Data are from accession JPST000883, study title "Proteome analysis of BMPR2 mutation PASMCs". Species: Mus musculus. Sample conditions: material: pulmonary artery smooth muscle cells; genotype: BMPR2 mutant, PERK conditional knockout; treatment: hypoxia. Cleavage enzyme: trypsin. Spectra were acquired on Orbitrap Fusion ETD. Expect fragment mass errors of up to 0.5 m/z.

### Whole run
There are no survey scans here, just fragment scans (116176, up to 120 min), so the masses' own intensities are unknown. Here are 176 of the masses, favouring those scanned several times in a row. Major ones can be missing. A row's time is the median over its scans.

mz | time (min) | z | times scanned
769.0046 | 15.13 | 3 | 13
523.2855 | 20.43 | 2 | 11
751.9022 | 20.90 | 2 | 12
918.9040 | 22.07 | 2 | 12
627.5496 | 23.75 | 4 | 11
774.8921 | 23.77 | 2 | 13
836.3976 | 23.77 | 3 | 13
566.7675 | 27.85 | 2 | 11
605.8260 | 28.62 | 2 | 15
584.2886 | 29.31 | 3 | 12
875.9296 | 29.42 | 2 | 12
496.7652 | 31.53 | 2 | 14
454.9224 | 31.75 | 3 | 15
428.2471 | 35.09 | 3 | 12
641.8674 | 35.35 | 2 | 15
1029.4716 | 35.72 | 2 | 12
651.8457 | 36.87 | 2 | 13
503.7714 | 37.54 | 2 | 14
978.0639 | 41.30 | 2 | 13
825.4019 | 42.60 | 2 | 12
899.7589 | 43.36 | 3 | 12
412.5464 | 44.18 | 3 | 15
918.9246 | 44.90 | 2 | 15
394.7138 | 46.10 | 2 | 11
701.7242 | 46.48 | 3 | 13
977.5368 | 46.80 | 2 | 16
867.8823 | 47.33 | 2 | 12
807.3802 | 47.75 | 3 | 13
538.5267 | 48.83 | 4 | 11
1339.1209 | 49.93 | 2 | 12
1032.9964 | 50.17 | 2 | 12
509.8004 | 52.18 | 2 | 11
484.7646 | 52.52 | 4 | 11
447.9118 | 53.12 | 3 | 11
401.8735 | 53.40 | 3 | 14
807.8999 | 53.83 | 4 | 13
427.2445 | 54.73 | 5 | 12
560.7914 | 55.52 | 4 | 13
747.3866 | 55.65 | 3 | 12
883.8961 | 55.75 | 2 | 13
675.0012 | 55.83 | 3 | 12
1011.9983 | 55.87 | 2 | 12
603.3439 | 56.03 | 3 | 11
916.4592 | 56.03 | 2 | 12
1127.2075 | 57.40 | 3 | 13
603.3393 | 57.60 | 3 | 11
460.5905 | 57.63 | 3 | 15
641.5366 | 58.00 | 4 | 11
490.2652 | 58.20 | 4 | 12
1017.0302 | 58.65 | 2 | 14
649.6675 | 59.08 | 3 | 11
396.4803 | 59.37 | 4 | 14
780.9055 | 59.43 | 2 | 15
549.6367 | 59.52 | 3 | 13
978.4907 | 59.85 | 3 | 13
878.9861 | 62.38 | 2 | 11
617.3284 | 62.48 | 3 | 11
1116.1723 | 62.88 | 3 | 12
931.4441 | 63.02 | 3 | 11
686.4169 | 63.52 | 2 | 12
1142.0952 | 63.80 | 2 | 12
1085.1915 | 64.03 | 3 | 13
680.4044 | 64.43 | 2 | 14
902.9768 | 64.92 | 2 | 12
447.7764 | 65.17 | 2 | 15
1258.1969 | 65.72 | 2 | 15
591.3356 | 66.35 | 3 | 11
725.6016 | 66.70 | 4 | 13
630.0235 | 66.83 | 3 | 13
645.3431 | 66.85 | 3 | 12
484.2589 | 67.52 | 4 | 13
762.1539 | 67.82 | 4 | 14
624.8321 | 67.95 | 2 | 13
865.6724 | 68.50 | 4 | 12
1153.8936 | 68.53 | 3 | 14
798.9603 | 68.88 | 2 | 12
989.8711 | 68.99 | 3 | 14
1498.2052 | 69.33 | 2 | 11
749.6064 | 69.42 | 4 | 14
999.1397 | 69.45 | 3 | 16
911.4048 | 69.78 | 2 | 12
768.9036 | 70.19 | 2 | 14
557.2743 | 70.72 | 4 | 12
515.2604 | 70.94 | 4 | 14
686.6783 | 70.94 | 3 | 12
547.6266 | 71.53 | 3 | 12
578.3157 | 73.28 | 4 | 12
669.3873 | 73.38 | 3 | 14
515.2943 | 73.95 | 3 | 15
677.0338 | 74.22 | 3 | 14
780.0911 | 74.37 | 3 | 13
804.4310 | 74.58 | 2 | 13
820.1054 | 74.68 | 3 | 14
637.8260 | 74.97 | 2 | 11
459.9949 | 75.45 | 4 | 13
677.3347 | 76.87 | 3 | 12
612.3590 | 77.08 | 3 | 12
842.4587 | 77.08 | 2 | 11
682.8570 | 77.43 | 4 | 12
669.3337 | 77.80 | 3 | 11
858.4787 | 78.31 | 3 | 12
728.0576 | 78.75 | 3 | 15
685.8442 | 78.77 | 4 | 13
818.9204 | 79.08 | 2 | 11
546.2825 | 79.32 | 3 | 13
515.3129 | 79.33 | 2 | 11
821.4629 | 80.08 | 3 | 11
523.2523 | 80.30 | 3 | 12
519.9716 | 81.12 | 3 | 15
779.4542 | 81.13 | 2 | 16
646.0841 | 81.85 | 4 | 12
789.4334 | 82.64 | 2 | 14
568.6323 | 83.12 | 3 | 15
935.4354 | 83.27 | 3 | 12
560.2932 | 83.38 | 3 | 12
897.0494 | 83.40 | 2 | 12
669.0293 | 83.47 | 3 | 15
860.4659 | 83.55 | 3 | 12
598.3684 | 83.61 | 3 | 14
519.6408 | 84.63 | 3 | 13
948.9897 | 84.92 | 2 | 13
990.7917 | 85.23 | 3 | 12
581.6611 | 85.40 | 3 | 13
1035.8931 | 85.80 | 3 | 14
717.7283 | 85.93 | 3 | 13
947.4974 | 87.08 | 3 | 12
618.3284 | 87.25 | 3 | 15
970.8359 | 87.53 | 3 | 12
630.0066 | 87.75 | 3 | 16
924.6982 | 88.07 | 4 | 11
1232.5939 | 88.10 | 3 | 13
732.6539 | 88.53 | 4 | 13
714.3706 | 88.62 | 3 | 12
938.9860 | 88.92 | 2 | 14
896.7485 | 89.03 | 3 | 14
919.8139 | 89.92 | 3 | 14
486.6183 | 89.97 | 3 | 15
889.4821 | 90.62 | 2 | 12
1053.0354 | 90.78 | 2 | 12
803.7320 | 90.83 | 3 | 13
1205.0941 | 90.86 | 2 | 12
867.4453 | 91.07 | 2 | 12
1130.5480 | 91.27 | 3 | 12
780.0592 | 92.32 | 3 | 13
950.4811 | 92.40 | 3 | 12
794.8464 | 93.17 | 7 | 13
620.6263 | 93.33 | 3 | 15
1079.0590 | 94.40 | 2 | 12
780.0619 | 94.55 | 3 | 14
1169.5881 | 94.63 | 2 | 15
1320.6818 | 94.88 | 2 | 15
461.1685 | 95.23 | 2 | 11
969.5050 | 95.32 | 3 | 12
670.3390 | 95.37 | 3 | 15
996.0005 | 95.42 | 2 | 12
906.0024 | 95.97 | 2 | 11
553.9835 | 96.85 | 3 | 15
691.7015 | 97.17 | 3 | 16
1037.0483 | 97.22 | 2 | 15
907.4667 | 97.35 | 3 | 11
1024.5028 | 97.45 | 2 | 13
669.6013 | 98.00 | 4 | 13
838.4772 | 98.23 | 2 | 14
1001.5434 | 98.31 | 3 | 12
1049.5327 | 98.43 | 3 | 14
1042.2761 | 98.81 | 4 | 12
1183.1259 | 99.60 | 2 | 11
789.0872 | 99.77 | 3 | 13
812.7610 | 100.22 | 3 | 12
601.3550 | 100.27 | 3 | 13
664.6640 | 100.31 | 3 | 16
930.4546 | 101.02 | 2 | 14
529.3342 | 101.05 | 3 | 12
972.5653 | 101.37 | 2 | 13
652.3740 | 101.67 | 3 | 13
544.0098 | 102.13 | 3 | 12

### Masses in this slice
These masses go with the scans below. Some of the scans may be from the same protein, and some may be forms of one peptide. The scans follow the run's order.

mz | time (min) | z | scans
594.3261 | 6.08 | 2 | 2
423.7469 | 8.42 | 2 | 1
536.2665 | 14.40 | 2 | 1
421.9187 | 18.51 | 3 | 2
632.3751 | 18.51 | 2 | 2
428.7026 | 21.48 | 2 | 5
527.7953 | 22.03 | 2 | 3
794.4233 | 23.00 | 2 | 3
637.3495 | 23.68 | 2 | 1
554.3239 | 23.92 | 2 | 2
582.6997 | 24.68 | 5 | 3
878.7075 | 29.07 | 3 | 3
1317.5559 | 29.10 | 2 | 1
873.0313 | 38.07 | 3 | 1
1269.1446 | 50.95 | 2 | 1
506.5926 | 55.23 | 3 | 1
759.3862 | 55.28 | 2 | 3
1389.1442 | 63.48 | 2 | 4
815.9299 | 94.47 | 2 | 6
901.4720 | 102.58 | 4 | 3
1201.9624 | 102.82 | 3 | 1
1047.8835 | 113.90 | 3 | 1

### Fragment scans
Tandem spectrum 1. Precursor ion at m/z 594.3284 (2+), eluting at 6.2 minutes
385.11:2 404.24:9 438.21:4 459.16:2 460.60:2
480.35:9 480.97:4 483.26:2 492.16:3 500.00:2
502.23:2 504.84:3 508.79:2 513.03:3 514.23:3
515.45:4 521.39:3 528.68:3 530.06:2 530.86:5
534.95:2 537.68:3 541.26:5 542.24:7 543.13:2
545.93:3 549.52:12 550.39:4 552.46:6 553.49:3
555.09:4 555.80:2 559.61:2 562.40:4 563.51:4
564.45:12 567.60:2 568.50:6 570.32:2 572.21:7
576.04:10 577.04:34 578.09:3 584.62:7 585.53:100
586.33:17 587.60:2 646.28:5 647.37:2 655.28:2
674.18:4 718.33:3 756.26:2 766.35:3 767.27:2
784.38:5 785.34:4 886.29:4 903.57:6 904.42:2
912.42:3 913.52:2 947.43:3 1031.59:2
Candidate: QRQELEKTR - very high
Protein: Myosin-9 (Myh9, Q8VDD5)
What each peak is:
404.24	y3
542.24	b4
543.13	b4 M+1
585.53	precursor-H2O 2+
646.28	y5
647.37	y5 M+1
655.28	b5
766.35	b6-H2O
784.38	b6
903.57	y7
904.42	y7 M+1
912.42	b7

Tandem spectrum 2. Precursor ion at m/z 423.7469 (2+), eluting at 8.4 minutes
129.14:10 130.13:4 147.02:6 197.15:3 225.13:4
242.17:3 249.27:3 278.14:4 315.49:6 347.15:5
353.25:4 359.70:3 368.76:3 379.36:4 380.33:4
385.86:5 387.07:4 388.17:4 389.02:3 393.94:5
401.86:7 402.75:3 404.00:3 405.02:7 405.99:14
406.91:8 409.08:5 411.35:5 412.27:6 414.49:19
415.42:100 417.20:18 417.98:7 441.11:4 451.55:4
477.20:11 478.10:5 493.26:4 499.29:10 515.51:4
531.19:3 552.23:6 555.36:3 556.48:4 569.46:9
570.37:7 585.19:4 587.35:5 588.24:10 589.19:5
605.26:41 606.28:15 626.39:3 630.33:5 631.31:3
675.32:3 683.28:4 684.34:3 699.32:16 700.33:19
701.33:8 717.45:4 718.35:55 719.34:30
Candidate: KLQAQMK - high
Protein: Myosin-9 (Myh9, Q8VDD5) (or a close relative)
What each peak is:
129.14	y1-H2O
147.02	y1
225.13	b2-NH3
242.17	b2
278.14	y2
353.25	b3-NH3
388.17	y3-H2O
405.99	y3
414.49	precursor-H2O 2+
477.20	y4
478.10	y4 M+1
552.23	b5-NH3
588.24	y5-NH3
589.19	y5-NH3 M+1
605.26	y5
606.28	y5 M+1
683.28	b6-NH3
700.33	b6
718.35	y6
719.34	y6 M+1

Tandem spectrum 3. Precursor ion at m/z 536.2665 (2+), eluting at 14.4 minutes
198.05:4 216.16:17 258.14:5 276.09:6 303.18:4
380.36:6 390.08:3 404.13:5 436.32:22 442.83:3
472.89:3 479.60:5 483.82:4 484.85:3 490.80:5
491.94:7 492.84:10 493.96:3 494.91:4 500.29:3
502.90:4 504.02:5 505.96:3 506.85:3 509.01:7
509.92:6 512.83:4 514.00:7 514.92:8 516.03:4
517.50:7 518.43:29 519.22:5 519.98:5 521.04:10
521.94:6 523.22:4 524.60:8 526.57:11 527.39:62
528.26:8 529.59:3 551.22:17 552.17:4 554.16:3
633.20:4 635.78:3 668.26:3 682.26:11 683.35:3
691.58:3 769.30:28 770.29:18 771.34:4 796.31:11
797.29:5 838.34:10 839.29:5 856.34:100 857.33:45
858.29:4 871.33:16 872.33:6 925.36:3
Candidate: SKSSMFQTR - very high
Protein: Platelet glycoprotein 4 (Cd36, Q08857)
What each peak is:
198.05	b2-H2O
216.16	b2
258.14	y2-H2O
276.09	y2
303.18	b3
390.08	b4
404.13	y3
492.84	y8 2+
521.04	b5
527.39	precursor-H2O 2+
551.22	y4
552.17	y4 M+1
668.26	b6
682.26	y5
683.35	y5 M+1
769.30	y6
796.31	b7
797.29	b7 M+1
838.34	y7-H2O
856.34	y7
857.33	y7 M+1

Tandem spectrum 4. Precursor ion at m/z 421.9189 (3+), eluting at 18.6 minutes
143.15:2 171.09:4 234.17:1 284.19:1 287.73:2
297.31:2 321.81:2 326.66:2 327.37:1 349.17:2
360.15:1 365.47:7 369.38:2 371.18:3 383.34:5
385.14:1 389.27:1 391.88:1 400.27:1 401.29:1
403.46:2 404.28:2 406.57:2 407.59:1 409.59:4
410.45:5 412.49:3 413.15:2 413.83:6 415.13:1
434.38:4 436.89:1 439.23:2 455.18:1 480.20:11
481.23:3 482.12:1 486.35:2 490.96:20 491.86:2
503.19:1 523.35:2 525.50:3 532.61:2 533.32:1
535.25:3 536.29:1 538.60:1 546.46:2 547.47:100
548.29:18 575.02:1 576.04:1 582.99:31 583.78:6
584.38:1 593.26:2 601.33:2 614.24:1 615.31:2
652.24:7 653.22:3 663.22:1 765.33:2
Candidate: VAIIESYKGKR - very high
Protein: Platelet glycoprotein 4 (Cd36, Q08857)
What each peak is:
171.09	b2
434.38	y7 2+
490.96	y8 2+
547.47	y9 2+
582.99	y10 2+

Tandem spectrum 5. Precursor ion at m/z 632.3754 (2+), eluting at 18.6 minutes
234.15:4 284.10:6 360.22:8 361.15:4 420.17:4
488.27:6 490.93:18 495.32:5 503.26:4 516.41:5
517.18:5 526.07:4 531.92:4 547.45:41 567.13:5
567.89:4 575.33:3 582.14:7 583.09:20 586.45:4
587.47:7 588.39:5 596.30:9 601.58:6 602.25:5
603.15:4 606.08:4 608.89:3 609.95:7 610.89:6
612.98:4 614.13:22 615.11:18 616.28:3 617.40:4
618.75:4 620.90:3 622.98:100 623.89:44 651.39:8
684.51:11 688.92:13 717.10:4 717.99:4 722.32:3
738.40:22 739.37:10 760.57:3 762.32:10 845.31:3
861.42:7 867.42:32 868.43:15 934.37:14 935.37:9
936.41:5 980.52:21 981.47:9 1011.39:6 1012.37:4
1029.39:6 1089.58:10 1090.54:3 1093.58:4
Same neutral mass as scan 4, in a different charge state and at about the same time. Recurring here: scan 4's y8 2+, y9 2+ and y10 2+.
Candidate: VAIIESYKGKR - very high
Protein: Platelet glycoprotein 4 (Cd36, Q08857)
What each peak is:
284.10	b3
360.22	y3
488.27	y4
490.93	y8 2+
547.45	y9 2+
583.09	y10 2+
622.98	precursor-H2O 2+
651.39	y5
738.40	y6
739.37	y6 M+1
867.42	y7
868.43	y7 M+1
980.52	y8
981.47	y8 M+1
1089.58	b10
1090.54	b10 M+1
1093.58	y9

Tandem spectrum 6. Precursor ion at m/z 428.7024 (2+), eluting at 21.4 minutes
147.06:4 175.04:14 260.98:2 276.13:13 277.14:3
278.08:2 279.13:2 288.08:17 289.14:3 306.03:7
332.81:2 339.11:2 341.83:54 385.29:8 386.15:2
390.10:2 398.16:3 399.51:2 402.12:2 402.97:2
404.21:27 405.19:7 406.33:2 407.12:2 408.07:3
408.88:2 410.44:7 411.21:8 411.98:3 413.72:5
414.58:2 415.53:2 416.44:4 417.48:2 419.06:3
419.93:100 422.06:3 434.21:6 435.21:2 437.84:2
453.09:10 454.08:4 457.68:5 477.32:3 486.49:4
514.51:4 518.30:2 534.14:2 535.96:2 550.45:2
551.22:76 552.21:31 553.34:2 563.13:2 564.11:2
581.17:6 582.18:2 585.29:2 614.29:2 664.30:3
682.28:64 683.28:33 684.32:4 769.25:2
Relative to scan 3, this peptide measures about 215.13 Da lighter. Recurring here: scan 3's y2, y3, y4 and y5. Shifted by that mass: that scan's b5 to 306.03 (b3 here), b6 to 453.09 (b4 here), b7 to 581.17 (b5 here).
Candidate: SSMFQTR - very high
Protein: Platelet glycoprotein 4 (Cd36, Q08857)
What each peak is:
147.06	a2
175.04	b2 or y1
276.13	y2
288.08	b3-H2O
306.03	b3
341.83	y5 2+
404.21	y3
405.19	y3 M+1
419.93	precursor-H2O 2+
453.09	b4
454.08	b4 M+1
551.22	y4
552.21	y4 M+1
581.17	b5
582.18	b5 M+1
682.28	y5
683.28	y5 M+1

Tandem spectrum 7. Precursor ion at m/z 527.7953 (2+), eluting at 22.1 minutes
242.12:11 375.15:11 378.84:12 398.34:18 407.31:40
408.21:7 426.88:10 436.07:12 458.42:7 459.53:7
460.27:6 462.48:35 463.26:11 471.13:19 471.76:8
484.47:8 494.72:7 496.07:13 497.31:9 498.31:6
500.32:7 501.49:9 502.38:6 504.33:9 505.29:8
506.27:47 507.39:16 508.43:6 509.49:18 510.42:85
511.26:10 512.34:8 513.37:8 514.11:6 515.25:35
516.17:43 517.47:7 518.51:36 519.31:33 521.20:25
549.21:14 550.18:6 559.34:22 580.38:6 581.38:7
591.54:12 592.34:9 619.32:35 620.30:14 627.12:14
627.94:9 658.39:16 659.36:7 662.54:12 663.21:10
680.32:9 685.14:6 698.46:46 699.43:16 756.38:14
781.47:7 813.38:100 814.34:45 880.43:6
Candidate: LQGHLMTVR - very high
Protein: Thrombomodulin (Thbd, P15306)
What each peak is:
242.12	b2
375.15	y3
378.84	y6 2+
407.31	y7 2+
436.07	b4
506.27	y4
507.39	y4 M+1
518.51	precursor-H2O 2+
549.21	b5
550.18	b5 M+1
619.32	y5
620.30	y5 M+1
663.21	b6-NH3
680.32	b6
756.38	y6
781.47	b7
813.38	y7
814.34	y7 M+1
880.43	b8

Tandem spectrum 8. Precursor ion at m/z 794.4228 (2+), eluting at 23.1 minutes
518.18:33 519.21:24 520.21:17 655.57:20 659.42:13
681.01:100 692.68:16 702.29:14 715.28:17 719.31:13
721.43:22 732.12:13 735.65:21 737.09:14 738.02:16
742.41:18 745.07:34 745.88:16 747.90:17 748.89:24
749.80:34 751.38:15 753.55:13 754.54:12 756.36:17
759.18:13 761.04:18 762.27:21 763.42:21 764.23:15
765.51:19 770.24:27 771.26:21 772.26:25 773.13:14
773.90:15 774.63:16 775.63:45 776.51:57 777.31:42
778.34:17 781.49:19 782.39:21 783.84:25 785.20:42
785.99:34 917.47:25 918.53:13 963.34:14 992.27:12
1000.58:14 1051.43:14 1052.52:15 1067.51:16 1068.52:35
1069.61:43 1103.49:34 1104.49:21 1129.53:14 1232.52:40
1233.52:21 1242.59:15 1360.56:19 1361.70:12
Candidate: VKKEWEEAELQAK - very high
Protein: Amyloid beta precursor like protein 2 (Cdebp, Q61482)
What each peak is:
659.42	y6
681.01	y11 2+
745.07	y12 2+
782.39	b6-H2O
785.20	precursor-H2O 2+
917.47	y8
918.53	y8 M+1
1000.58	b8
1103.49	y9
1104.49	y9 M+1
1129.53	b9
1232.52	y10
1233.52	y10 M+1
1242.59	b10
1360.56	y11
1361.70	y11 M+1

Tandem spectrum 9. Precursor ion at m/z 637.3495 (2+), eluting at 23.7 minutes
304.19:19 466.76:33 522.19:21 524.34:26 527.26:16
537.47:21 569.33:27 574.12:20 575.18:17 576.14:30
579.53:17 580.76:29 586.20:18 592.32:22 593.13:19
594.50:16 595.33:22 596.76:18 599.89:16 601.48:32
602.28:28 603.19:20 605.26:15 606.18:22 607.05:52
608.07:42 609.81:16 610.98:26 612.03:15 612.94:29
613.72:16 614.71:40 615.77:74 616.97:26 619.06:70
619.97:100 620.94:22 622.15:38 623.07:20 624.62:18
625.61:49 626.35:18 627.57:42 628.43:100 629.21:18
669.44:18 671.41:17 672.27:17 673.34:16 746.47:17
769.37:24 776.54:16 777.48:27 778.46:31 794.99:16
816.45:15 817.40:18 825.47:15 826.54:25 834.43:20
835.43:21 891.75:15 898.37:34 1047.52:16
Candidate: LLDYSLHKER - moderate
Protein: Protein canopy homolog 3 (Cnpy3, Q9DAU1), if the peptide is right
What each peak is:
304.19	y2
466.76	y7 2+
524.34	y8 2+
569.33	y4
592.32	b5
628.43	precursor-H2O 2+
769.37	y6
1047.52	y8

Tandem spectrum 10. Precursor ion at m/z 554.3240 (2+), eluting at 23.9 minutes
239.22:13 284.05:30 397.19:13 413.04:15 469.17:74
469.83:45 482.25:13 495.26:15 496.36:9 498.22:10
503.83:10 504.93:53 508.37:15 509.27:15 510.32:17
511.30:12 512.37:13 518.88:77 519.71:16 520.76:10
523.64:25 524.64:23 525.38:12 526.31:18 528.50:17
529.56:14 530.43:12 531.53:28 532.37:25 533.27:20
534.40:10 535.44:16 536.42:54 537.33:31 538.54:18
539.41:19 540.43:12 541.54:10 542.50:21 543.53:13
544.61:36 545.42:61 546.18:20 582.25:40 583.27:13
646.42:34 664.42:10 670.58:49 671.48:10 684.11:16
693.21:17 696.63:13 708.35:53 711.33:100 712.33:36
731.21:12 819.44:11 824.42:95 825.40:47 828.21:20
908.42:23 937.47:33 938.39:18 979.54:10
Against scan 5, this peptide measures about 156.10 Da lighter. Shared peaks include scan 5's b3. Shifted by that mass: scan 5's y5 to 495.26 (y4 here), y6 to 582.25 (y5 here), y7 to 711.33 (y6 here), y8 to 824.42 (y7 here), y9 to 937.47 (y8 here).
Candidate: VAIIESYKGK - very high
Protein: Platelet glycoprotein 4 (Cd36, Q08857)
What each peak is:
284.05	b3
397.19	b4
469.17	y8 2+
495.26	y4
504.93	y9 2+
526.31	b5
545.42	precursor-H2O 2+
582.25	y5
583.27	y5 M+1
711.33	y6
712.33	y6 M+1
824.42	y7
825.40	y7 M+1
937.47	y8
938.39	y8 M+1

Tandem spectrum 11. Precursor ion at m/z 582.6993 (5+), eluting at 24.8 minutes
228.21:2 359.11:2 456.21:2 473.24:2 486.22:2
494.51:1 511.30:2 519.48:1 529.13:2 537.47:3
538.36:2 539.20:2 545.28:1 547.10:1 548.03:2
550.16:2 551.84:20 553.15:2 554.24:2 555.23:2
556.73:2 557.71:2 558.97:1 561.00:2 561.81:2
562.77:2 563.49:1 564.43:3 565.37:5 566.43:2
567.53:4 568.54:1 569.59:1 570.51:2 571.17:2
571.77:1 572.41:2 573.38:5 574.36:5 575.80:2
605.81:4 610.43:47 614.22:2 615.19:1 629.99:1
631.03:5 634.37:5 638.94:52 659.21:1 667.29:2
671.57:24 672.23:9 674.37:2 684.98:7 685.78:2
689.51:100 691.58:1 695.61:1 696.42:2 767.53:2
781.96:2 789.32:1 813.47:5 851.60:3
Candidate: Q(+0.98)TTAPATMSTAASGTTMGLVEQAKSLLNK - very low; or QTTAPATMSTAASGTTMGLVEQAKSLLNK as its M+1 isotope - very low; or QTTAPATMSTAASGTTMGLVEQAKSLLN(+0.98)K - very low; or GIVTRLFSQQGYFLQMHPDGTIDGTK - very low
Protein: Calcium/calmodulin-dependent protein kinase type II subunit beta (Camk2b, P28652), if the peptide is right
What each peak is, taking the likeliest candidate:
565.37	y10 2+
571.17	b6
574.36	y5
638.94	b14 2+
672.23	b7
689.51	b15 2+

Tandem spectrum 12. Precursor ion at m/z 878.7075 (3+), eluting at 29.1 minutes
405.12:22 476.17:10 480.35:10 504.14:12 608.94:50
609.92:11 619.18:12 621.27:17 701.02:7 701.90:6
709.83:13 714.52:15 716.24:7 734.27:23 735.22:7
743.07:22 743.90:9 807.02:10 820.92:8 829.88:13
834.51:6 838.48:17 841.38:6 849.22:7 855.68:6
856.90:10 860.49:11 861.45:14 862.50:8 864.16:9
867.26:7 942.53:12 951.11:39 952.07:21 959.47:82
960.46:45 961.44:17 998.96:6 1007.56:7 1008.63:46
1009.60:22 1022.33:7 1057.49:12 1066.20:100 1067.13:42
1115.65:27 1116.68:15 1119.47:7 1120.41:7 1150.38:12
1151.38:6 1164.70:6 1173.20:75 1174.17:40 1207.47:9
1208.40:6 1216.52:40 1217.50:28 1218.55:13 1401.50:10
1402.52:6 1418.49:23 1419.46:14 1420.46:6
Candidate: C(+57.02)EDVDDC(+57.02)KQGPNPC(+57.02)PQLC(+57.02)VNTK - very high
Protein: Thrombomodulin (Thbd, P15306)
What each peak is:
405.12	b3
476.17	a4
480.35	y8 2+
504.14	b4
608.94	y10 2+
619.18	b5
621.27	y5
709.83	b12 2+
714.52	y12 2+
716.24	b6-H2O
734.27	y6 or b6
743.07	y13 2+
807.02	y14 2+
838.48	b14 2+
951.11	y16 2+ or b16 2+
959.47	y8
960.46	y8 M+1
1007.56	b17 2+
1008.63	y17 2+
1022.33	b8
1066.20	y18 2+
1115.65	y19 2+
1119.47	y9
1150.38	b9
1151.38	b9 M+1
1173.20	y20 2+
1207.47	b10
1208.40	b10 M+1
1216.52	y10
1217.50	y10 M+1
1401.50	b12-NH3
1402.52	b12-NH3 M+1
1418.49	b12
1419.46	b12 M+1

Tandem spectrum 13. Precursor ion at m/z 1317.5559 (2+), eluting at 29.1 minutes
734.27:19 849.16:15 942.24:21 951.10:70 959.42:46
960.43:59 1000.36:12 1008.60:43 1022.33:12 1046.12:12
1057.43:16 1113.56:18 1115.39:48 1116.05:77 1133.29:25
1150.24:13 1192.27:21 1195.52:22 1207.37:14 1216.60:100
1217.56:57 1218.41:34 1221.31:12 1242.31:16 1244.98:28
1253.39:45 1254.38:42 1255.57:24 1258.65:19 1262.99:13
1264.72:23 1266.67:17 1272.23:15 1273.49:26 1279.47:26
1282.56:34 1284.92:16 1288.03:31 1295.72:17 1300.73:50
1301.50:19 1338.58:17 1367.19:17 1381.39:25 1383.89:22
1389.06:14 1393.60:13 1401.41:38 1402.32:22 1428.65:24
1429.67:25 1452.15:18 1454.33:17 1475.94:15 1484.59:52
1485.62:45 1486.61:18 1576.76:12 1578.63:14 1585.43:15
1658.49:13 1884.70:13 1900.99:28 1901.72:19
Same neutral mass as scan 12, at another charge and at about the same time. Recurring here: that scan's b8, b9, b10, y8, y10, y17 2+ and y19 2+.
Candidate: C(+57.02)EDVDDC(+57.02)KQGPNPC(+57.02)PQLC(+57.02)VNTK - high
Protein: Thrombomodulin (Thbd, P15306)
What each peak is:
734.27	b6 or y6
951.10	y16 2+ or b16 2+
959.42	y8
1008.60	y17 2+
1022.33	b8
1115.39	y19 2+
1133.29	b9-NH3
1150.24	b9
1207.37	b10
1216.60	y10
1217.56	y10 M+1
1484.59	y13
1485.62	y13 M+1
1658.49	b14-NH3
1900.99	y16

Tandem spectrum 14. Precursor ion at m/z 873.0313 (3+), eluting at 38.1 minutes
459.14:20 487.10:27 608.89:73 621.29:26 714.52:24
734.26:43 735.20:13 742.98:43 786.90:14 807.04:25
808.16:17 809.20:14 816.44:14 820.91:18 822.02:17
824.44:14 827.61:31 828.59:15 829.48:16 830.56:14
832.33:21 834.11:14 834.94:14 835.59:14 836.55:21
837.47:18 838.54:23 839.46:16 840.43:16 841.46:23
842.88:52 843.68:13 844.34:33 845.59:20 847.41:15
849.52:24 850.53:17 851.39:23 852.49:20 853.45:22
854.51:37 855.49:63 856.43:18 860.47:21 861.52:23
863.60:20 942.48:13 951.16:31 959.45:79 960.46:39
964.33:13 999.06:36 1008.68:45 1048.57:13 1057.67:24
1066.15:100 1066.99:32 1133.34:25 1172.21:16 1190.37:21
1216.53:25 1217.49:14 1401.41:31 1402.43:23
Candidate: C(+39.99)EDVDDC(+57.02)KQGPNPC(+57.02)PQLC(+57.02)VNTK - very low
Protein: Thrombomodulin (Thbd, P15306), if the peptide is right
What each peak is:
459.14	a4
487.10	b4
608.89	y10 2+
621.29	y5
714.52	y12 2+
734.26	y6
735.20	y6 M+1
742.98	y13 2+
807.04	y14 2+
820.91	b14-H2O 2+
951.16	y16 2+
959.45	y8
960.46	y8 M+1
999.06	b17 2+
1008.68	y17 2+
1066.15	y18 2+
1133.34	b9
1190.37	b10
1216.53	y10
1217.49	y10 M+1
1401.41	b12
1402.43	b12 M+1

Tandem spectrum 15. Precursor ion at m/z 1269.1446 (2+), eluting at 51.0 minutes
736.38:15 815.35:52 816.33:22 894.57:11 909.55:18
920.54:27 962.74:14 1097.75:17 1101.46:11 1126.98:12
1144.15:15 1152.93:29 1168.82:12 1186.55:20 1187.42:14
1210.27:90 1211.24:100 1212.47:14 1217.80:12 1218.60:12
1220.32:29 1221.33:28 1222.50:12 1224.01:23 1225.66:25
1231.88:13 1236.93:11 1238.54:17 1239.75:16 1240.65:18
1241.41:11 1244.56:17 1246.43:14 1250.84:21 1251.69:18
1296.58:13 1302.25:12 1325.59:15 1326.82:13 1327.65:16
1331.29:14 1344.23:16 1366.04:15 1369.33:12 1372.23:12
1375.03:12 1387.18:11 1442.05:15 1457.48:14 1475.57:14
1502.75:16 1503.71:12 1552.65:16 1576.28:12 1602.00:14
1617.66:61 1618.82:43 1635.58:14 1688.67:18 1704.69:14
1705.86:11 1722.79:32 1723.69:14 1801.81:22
Candidate: VLFRPSDATNSSNLDALSSNTSLK - high
Protein: ER membrane protein complex subunit 5 (Mmgt1, Q8K273)
What each peak is:
736.38	y7
815.35	b7
816.33	b7 M+1
920.54	y9
1101.46	b10
1244.56	y12-H2O
1502.75	b14
1503.71	b14 M+1
1617.66	b15
1618.82	b15 M+1
1688.67	b16
1722.79	y17
1723.69	y17 M+1
1801.81	b17

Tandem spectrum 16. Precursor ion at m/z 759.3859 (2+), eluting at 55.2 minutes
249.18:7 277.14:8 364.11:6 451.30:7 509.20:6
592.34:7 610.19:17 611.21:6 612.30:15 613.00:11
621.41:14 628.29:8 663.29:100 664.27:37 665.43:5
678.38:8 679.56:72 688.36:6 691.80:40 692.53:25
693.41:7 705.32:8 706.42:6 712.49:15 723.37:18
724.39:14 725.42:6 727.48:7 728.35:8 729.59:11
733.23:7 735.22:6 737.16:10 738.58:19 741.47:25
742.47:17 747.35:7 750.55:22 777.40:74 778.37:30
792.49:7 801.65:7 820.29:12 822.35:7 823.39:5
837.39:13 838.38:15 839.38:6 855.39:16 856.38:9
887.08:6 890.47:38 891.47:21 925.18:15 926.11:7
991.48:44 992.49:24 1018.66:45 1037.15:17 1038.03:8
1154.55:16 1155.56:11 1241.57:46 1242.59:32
Candidate: YLSYTLNPDYIR - very high
Protein: Aminopeptidase N (Anpep, P97449)
What each peak is:
249.18	a2
277.14	b2
364.11	b3
451.30	y3
509.20	b4-H2O
610.19	b5-H2O
612.30	y10-H2O 2+
621.41	y10 2+
628.29	b5
663.29	y5
664.27	y5 M+1
723.37	b6-H2O
741.47	b6
750.55	precursor-H2O 2+
777.40	y6
778.37	y6 M+1
837.39	b7-H2O
838.38	b7-NH3
839.38	b7-NH3 M+1
855.39	b7
856.38	b7 M+1
890.47	y7
891.47	y7 M+1
991.48	y8
992.49	y8 M+1
1154.55	y9
1155.56	y9 M+1
1241.57	y10
1242.59	y10 M+1

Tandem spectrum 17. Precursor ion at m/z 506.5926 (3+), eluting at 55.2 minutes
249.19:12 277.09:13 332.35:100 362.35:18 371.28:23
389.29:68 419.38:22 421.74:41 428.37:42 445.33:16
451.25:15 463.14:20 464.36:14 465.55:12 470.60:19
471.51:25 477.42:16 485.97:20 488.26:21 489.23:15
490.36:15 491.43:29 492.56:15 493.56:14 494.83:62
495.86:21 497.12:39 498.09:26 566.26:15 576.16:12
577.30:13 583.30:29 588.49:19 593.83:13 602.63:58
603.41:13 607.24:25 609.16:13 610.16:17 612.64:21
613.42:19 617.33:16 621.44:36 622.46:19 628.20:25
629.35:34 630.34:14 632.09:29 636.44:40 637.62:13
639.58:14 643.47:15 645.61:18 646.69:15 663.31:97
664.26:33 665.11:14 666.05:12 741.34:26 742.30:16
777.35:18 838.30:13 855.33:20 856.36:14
The same neutral mass as scan 16, at another charge and at about the same time. The peaks in common include that scan's b2, b5, b6, b7, y3, y5, y6 and y10 2+.
Candidate: YLSYTLNPDYIR - very high
Protein: Aminopeptidase N (Anpep, P97449)
What each peak is:
249.19	a2
277.09	b2
332.35	y5 2+
371.28	b6 2+
389.29	y6 2+
428.37	b7 2+
451.25	y3
566.26	y4
621.44	y10 2+
628.20	b5
663.31	y5
664.26	y5 M+1
741.34	b6
742.30	b6 M+1
777.35	y6
855.33	b7
856.36	b7 M+1

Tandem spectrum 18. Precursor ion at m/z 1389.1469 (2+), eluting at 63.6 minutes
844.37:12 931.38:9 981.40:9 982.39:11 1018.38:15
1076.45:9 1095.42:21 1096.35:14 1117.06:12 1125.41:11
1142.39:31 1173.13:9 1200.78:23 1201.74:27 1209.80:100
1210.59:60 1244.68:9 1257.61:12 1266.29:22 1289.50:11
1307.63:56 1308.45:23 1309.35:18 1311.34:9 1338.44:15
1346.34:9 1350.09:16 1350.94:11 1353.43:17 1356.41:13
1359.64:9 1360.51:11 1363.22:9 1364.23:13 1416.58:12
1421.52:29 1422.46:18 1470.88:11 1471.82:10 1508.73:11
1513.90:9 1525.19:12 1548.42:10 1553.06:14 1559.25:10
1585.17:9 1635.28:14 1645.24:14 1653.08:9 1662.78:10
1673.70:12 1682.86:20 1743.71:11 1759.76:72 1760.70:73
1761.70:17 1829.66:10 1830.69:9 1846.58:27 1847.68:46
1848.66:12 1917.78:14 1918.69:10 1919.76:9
Candidate: FVLPANAFASPLQNPDNHC(+57.02)FC(+57.02)TEK - very high
Protein: Platelet glycoprotein 4 (Cd36, Q08857)
What each peak is:
844.37	y6
931.38	b9
981.40	y7
1018.38	b10
1095.42	y8
1096.35	y8 M+1
1209.80	y21 2+
1266.29	y22 2+
1289.50	y10-H2O
1307.63	y10
1308.45	y10 M+1
1421.52	y11
1422.46	y11 M+1
1470.88	b14
1471.82	b14 M+1
1662.78	y13
1682.86	b16
1759.76	y14
1760.70	y14 M+1
1846.58	y15
1917.78	y16
1918.69	y16 M+1

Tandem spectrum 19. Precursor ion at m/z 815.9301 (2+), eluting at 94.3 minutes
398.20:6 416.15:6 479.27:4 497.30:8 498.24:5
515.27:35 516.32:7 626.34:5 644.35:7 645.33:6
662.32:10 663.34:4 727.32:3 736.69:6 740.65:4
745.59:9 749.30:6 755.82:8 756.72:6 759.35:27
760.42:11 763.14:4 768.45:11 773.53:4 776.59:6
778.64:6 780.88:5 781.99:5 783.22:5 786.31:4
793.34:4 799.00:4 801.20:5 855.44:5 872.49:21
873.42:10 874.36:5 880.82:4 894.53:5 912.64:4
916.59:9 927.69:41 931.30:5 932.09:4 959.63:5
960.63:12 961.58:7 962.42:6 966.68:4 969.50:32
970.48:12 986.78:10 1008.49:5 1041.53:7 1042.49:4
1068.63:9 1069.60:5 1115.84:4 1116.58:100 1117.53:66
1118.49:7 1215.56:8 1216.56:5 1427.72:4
Candidate: NSTIVFPLPVDMLQG - very high
Protein: Stomatin (Stom, P54116)
What each peak is:
398.20	b4-H2O
416.15	b4
497.30	b5-H2O
515.27	b5
516.32	b5 M+1
662.32	y6 or b6
759.35	y7 or b7
872.49	y8 or b8
969.50	y9
970.48	y9 M+1
1068.63	b10
1069.60	b10 M+1
1116.58	y10
1117.53	y10 M+1
1215.56	y11
1216.56	y11 M+1
1427.72	b13

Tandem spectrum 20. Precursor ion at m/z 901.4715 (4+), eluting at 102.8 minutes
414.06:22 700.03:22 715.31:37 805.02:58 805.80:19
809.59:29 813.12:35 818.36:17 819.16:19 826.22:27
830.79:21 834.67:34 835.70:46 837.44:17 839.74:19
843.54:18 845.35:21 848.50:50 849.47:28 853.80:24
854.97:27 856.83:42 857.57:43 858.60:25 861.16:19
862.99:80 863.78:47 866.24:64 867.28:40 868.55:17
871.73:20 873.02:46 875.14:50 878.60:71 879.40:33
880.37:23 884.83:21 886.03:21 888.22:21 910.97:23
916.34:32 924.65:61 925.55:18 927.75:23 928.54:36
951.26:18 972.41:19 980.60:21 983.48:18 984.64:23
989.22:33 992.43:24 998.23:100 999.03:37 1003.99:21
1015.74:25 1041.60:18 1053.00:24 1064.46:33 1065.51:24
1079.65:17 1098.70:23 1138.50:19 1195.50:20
Candidate: YLQTLTTIAAEKNSTIVFPLPVDMLQGIMGSNH - high
Protein: Stomatin (Stom, P54116)
What each peak is:
414.06	y4
700.03	y13 2+
715.31	y7
805.02	y15 2+
818.36	b15 2+
843.54	y8 or y23 3+
875.14	b16 2+
878.60	y16 2+
924.65	b17 2+
984.64	y18 2+
998.23	b18 2+

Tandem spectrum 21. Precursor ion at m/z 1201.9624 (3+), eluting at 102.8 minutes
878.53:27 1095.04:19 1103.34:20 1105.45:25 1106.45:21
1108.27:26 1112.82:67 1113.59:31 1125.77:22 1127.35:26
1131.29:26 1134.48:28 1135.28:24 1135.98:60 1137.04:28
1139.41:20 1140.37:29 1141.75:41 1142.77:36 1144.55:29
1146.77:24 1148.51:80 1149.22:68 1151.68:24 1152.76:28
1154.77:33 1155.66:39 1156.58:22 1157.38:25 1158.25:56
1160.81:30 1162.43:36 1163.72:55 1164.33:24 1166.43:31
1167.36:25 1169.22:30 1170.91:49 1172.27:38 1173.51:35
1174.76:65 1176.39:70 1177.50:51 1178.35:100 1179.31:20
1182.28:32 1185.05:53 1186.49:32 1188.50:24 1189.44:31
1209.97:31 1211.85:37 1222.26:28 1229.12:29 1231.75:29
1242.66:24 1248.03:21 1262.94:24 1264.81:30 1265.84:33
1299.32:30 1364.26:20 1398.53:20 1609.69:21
Candidate: unknown

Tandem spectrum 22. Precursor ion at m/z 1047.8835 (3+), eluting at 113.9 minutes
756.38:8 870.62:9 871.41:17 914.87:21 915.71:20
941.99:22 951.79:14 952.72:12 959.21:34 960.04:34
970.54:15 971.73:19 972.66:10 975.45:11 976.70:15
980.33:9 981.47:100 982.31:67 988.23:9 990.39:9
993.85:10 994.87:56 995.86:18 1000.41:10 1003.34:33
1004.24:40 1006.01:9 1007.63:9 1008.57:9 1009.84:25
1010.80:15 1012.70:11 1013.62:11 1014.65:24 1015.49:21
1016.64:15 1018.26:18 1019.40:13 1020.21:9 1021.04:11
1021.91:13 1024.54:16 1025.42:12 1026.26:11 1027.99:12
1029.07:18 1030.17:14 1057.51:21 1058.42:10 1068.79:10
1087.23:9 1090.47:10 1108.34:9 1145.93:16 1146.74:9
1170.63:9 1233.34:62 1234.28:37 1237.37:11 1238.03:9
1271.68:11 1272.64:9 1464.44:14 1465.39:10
Candidate: TISFDIPPQEVLTKDSVTISVDGVVYYR - high
Protein: Stomatin (Stom, P54116)
What each peak is:
756.38	y6
871.41	y7 or b8
970.54	y8
981.47	b9-H2O
982.31	b9-H2O M+1
1007.63	y18 2+
1057.51	y9
1058.42	y9 M+1
1170.63	y10
1233.34	y22 2+
1271.68	y11 or b24 2+
1464.44	y26 2+

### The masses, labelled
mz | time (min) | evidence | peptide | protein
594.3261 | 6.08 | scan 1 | QRQELEKTR | Myh9
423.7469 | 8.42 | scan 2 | KLQAQMK | Myh9 (or a close relative)
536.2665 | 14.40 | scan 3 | SKSSMFQTR | Cd36
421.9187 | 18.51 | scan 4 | VAIIESYKGKR | Cd36
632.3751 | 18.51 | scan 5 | VAIIESYKGKR | Cd36
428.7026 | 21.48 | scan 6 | SSMFQTR | Cd36
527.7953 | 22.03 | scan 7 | LQGHLMTVR | Thbd
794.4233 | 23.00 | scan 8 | VKKEWEEAELQAK | Cdebp
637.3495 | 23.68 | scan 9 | LLDYSLHKER (uncertain) | Cnpy3, if the peptide is right
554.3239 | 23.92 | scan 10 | VAIIESYKGK | Cd36
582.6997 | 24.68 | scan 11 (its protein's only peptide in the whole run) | Q(+0.98)TTAPATMSTAASGTTMGLVEQAKSLLNK (only a guess) | Camk2b, if the peptide is right (rests on one peptide)
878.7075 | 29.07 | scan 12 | C(+57.02)EDVDDC(+57.02)KQGPNPC(+57.02)PQLC(+57.02)VNTK | Thbd
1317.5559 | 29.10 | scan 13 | C(+57.02)EDVDDC(+57.02)KQGPNPC(+57.02)PQLC(+57.02)VNTK | Thbd
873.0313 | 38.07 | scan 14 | C(+39.99)EDVDDC(+57.02)KQGPNPC(+57.02)PQLC(+57.02)VNTK (only a guess) | Thbd, if the peptide is right
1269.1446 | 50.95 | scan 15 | VLFRPSDATNSSNLDALSSNTSLK | Mmgt1
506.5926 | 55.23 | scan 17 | YLSYTLNPDYIR | Anpep
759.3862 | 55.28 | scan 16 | YLSYTLNPDYIR | Anpep
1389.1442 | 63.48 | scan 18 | FVLPANAFASPLQNPDNHC(+57.02)FC(+57.02)TEK | Cd36
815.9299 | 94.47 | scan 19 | NSTIVFPLPVDMLQG | Stom
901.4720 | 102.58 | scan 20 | YLQTLTTIAAEKNSTIVFPLPVDMLQGIMGSNH | Stom
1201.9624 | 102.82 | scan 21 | unassigned | -
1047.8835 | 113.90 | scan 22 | TISFDIPPQEVLTKDSVTISVDGVVYYR | Stom

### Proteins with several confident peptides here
- Scans 1 and 2: 2 peptides of Myosin-9 (Myh9, Q8VDD5). These scans cover residues 1042-1050 and 1642-1648 of its 1960 residues. 1 of the peptides could also come from a close relative.
- Scans 3, 4, 5, 6, 10 and 18: 5 peptides of Platelet glycoprotein 4 (Cd36, Q08857). These scans cover residues 165-173, 224-234 and 293-316 of its 472 residues.
- Scans 7, 12 and 13: 2 peptides of Thrombomodulin (Thbd, P15306). These scans cover residues 55-63 and 322-343 of its 577 residues. Scan 14 may belong here too.
- Scans 19, 20 and 22: 3 peptides of Stomatin (Stom, P54116). These scans cover residues 98-125 and 252-284 of its 284 residues.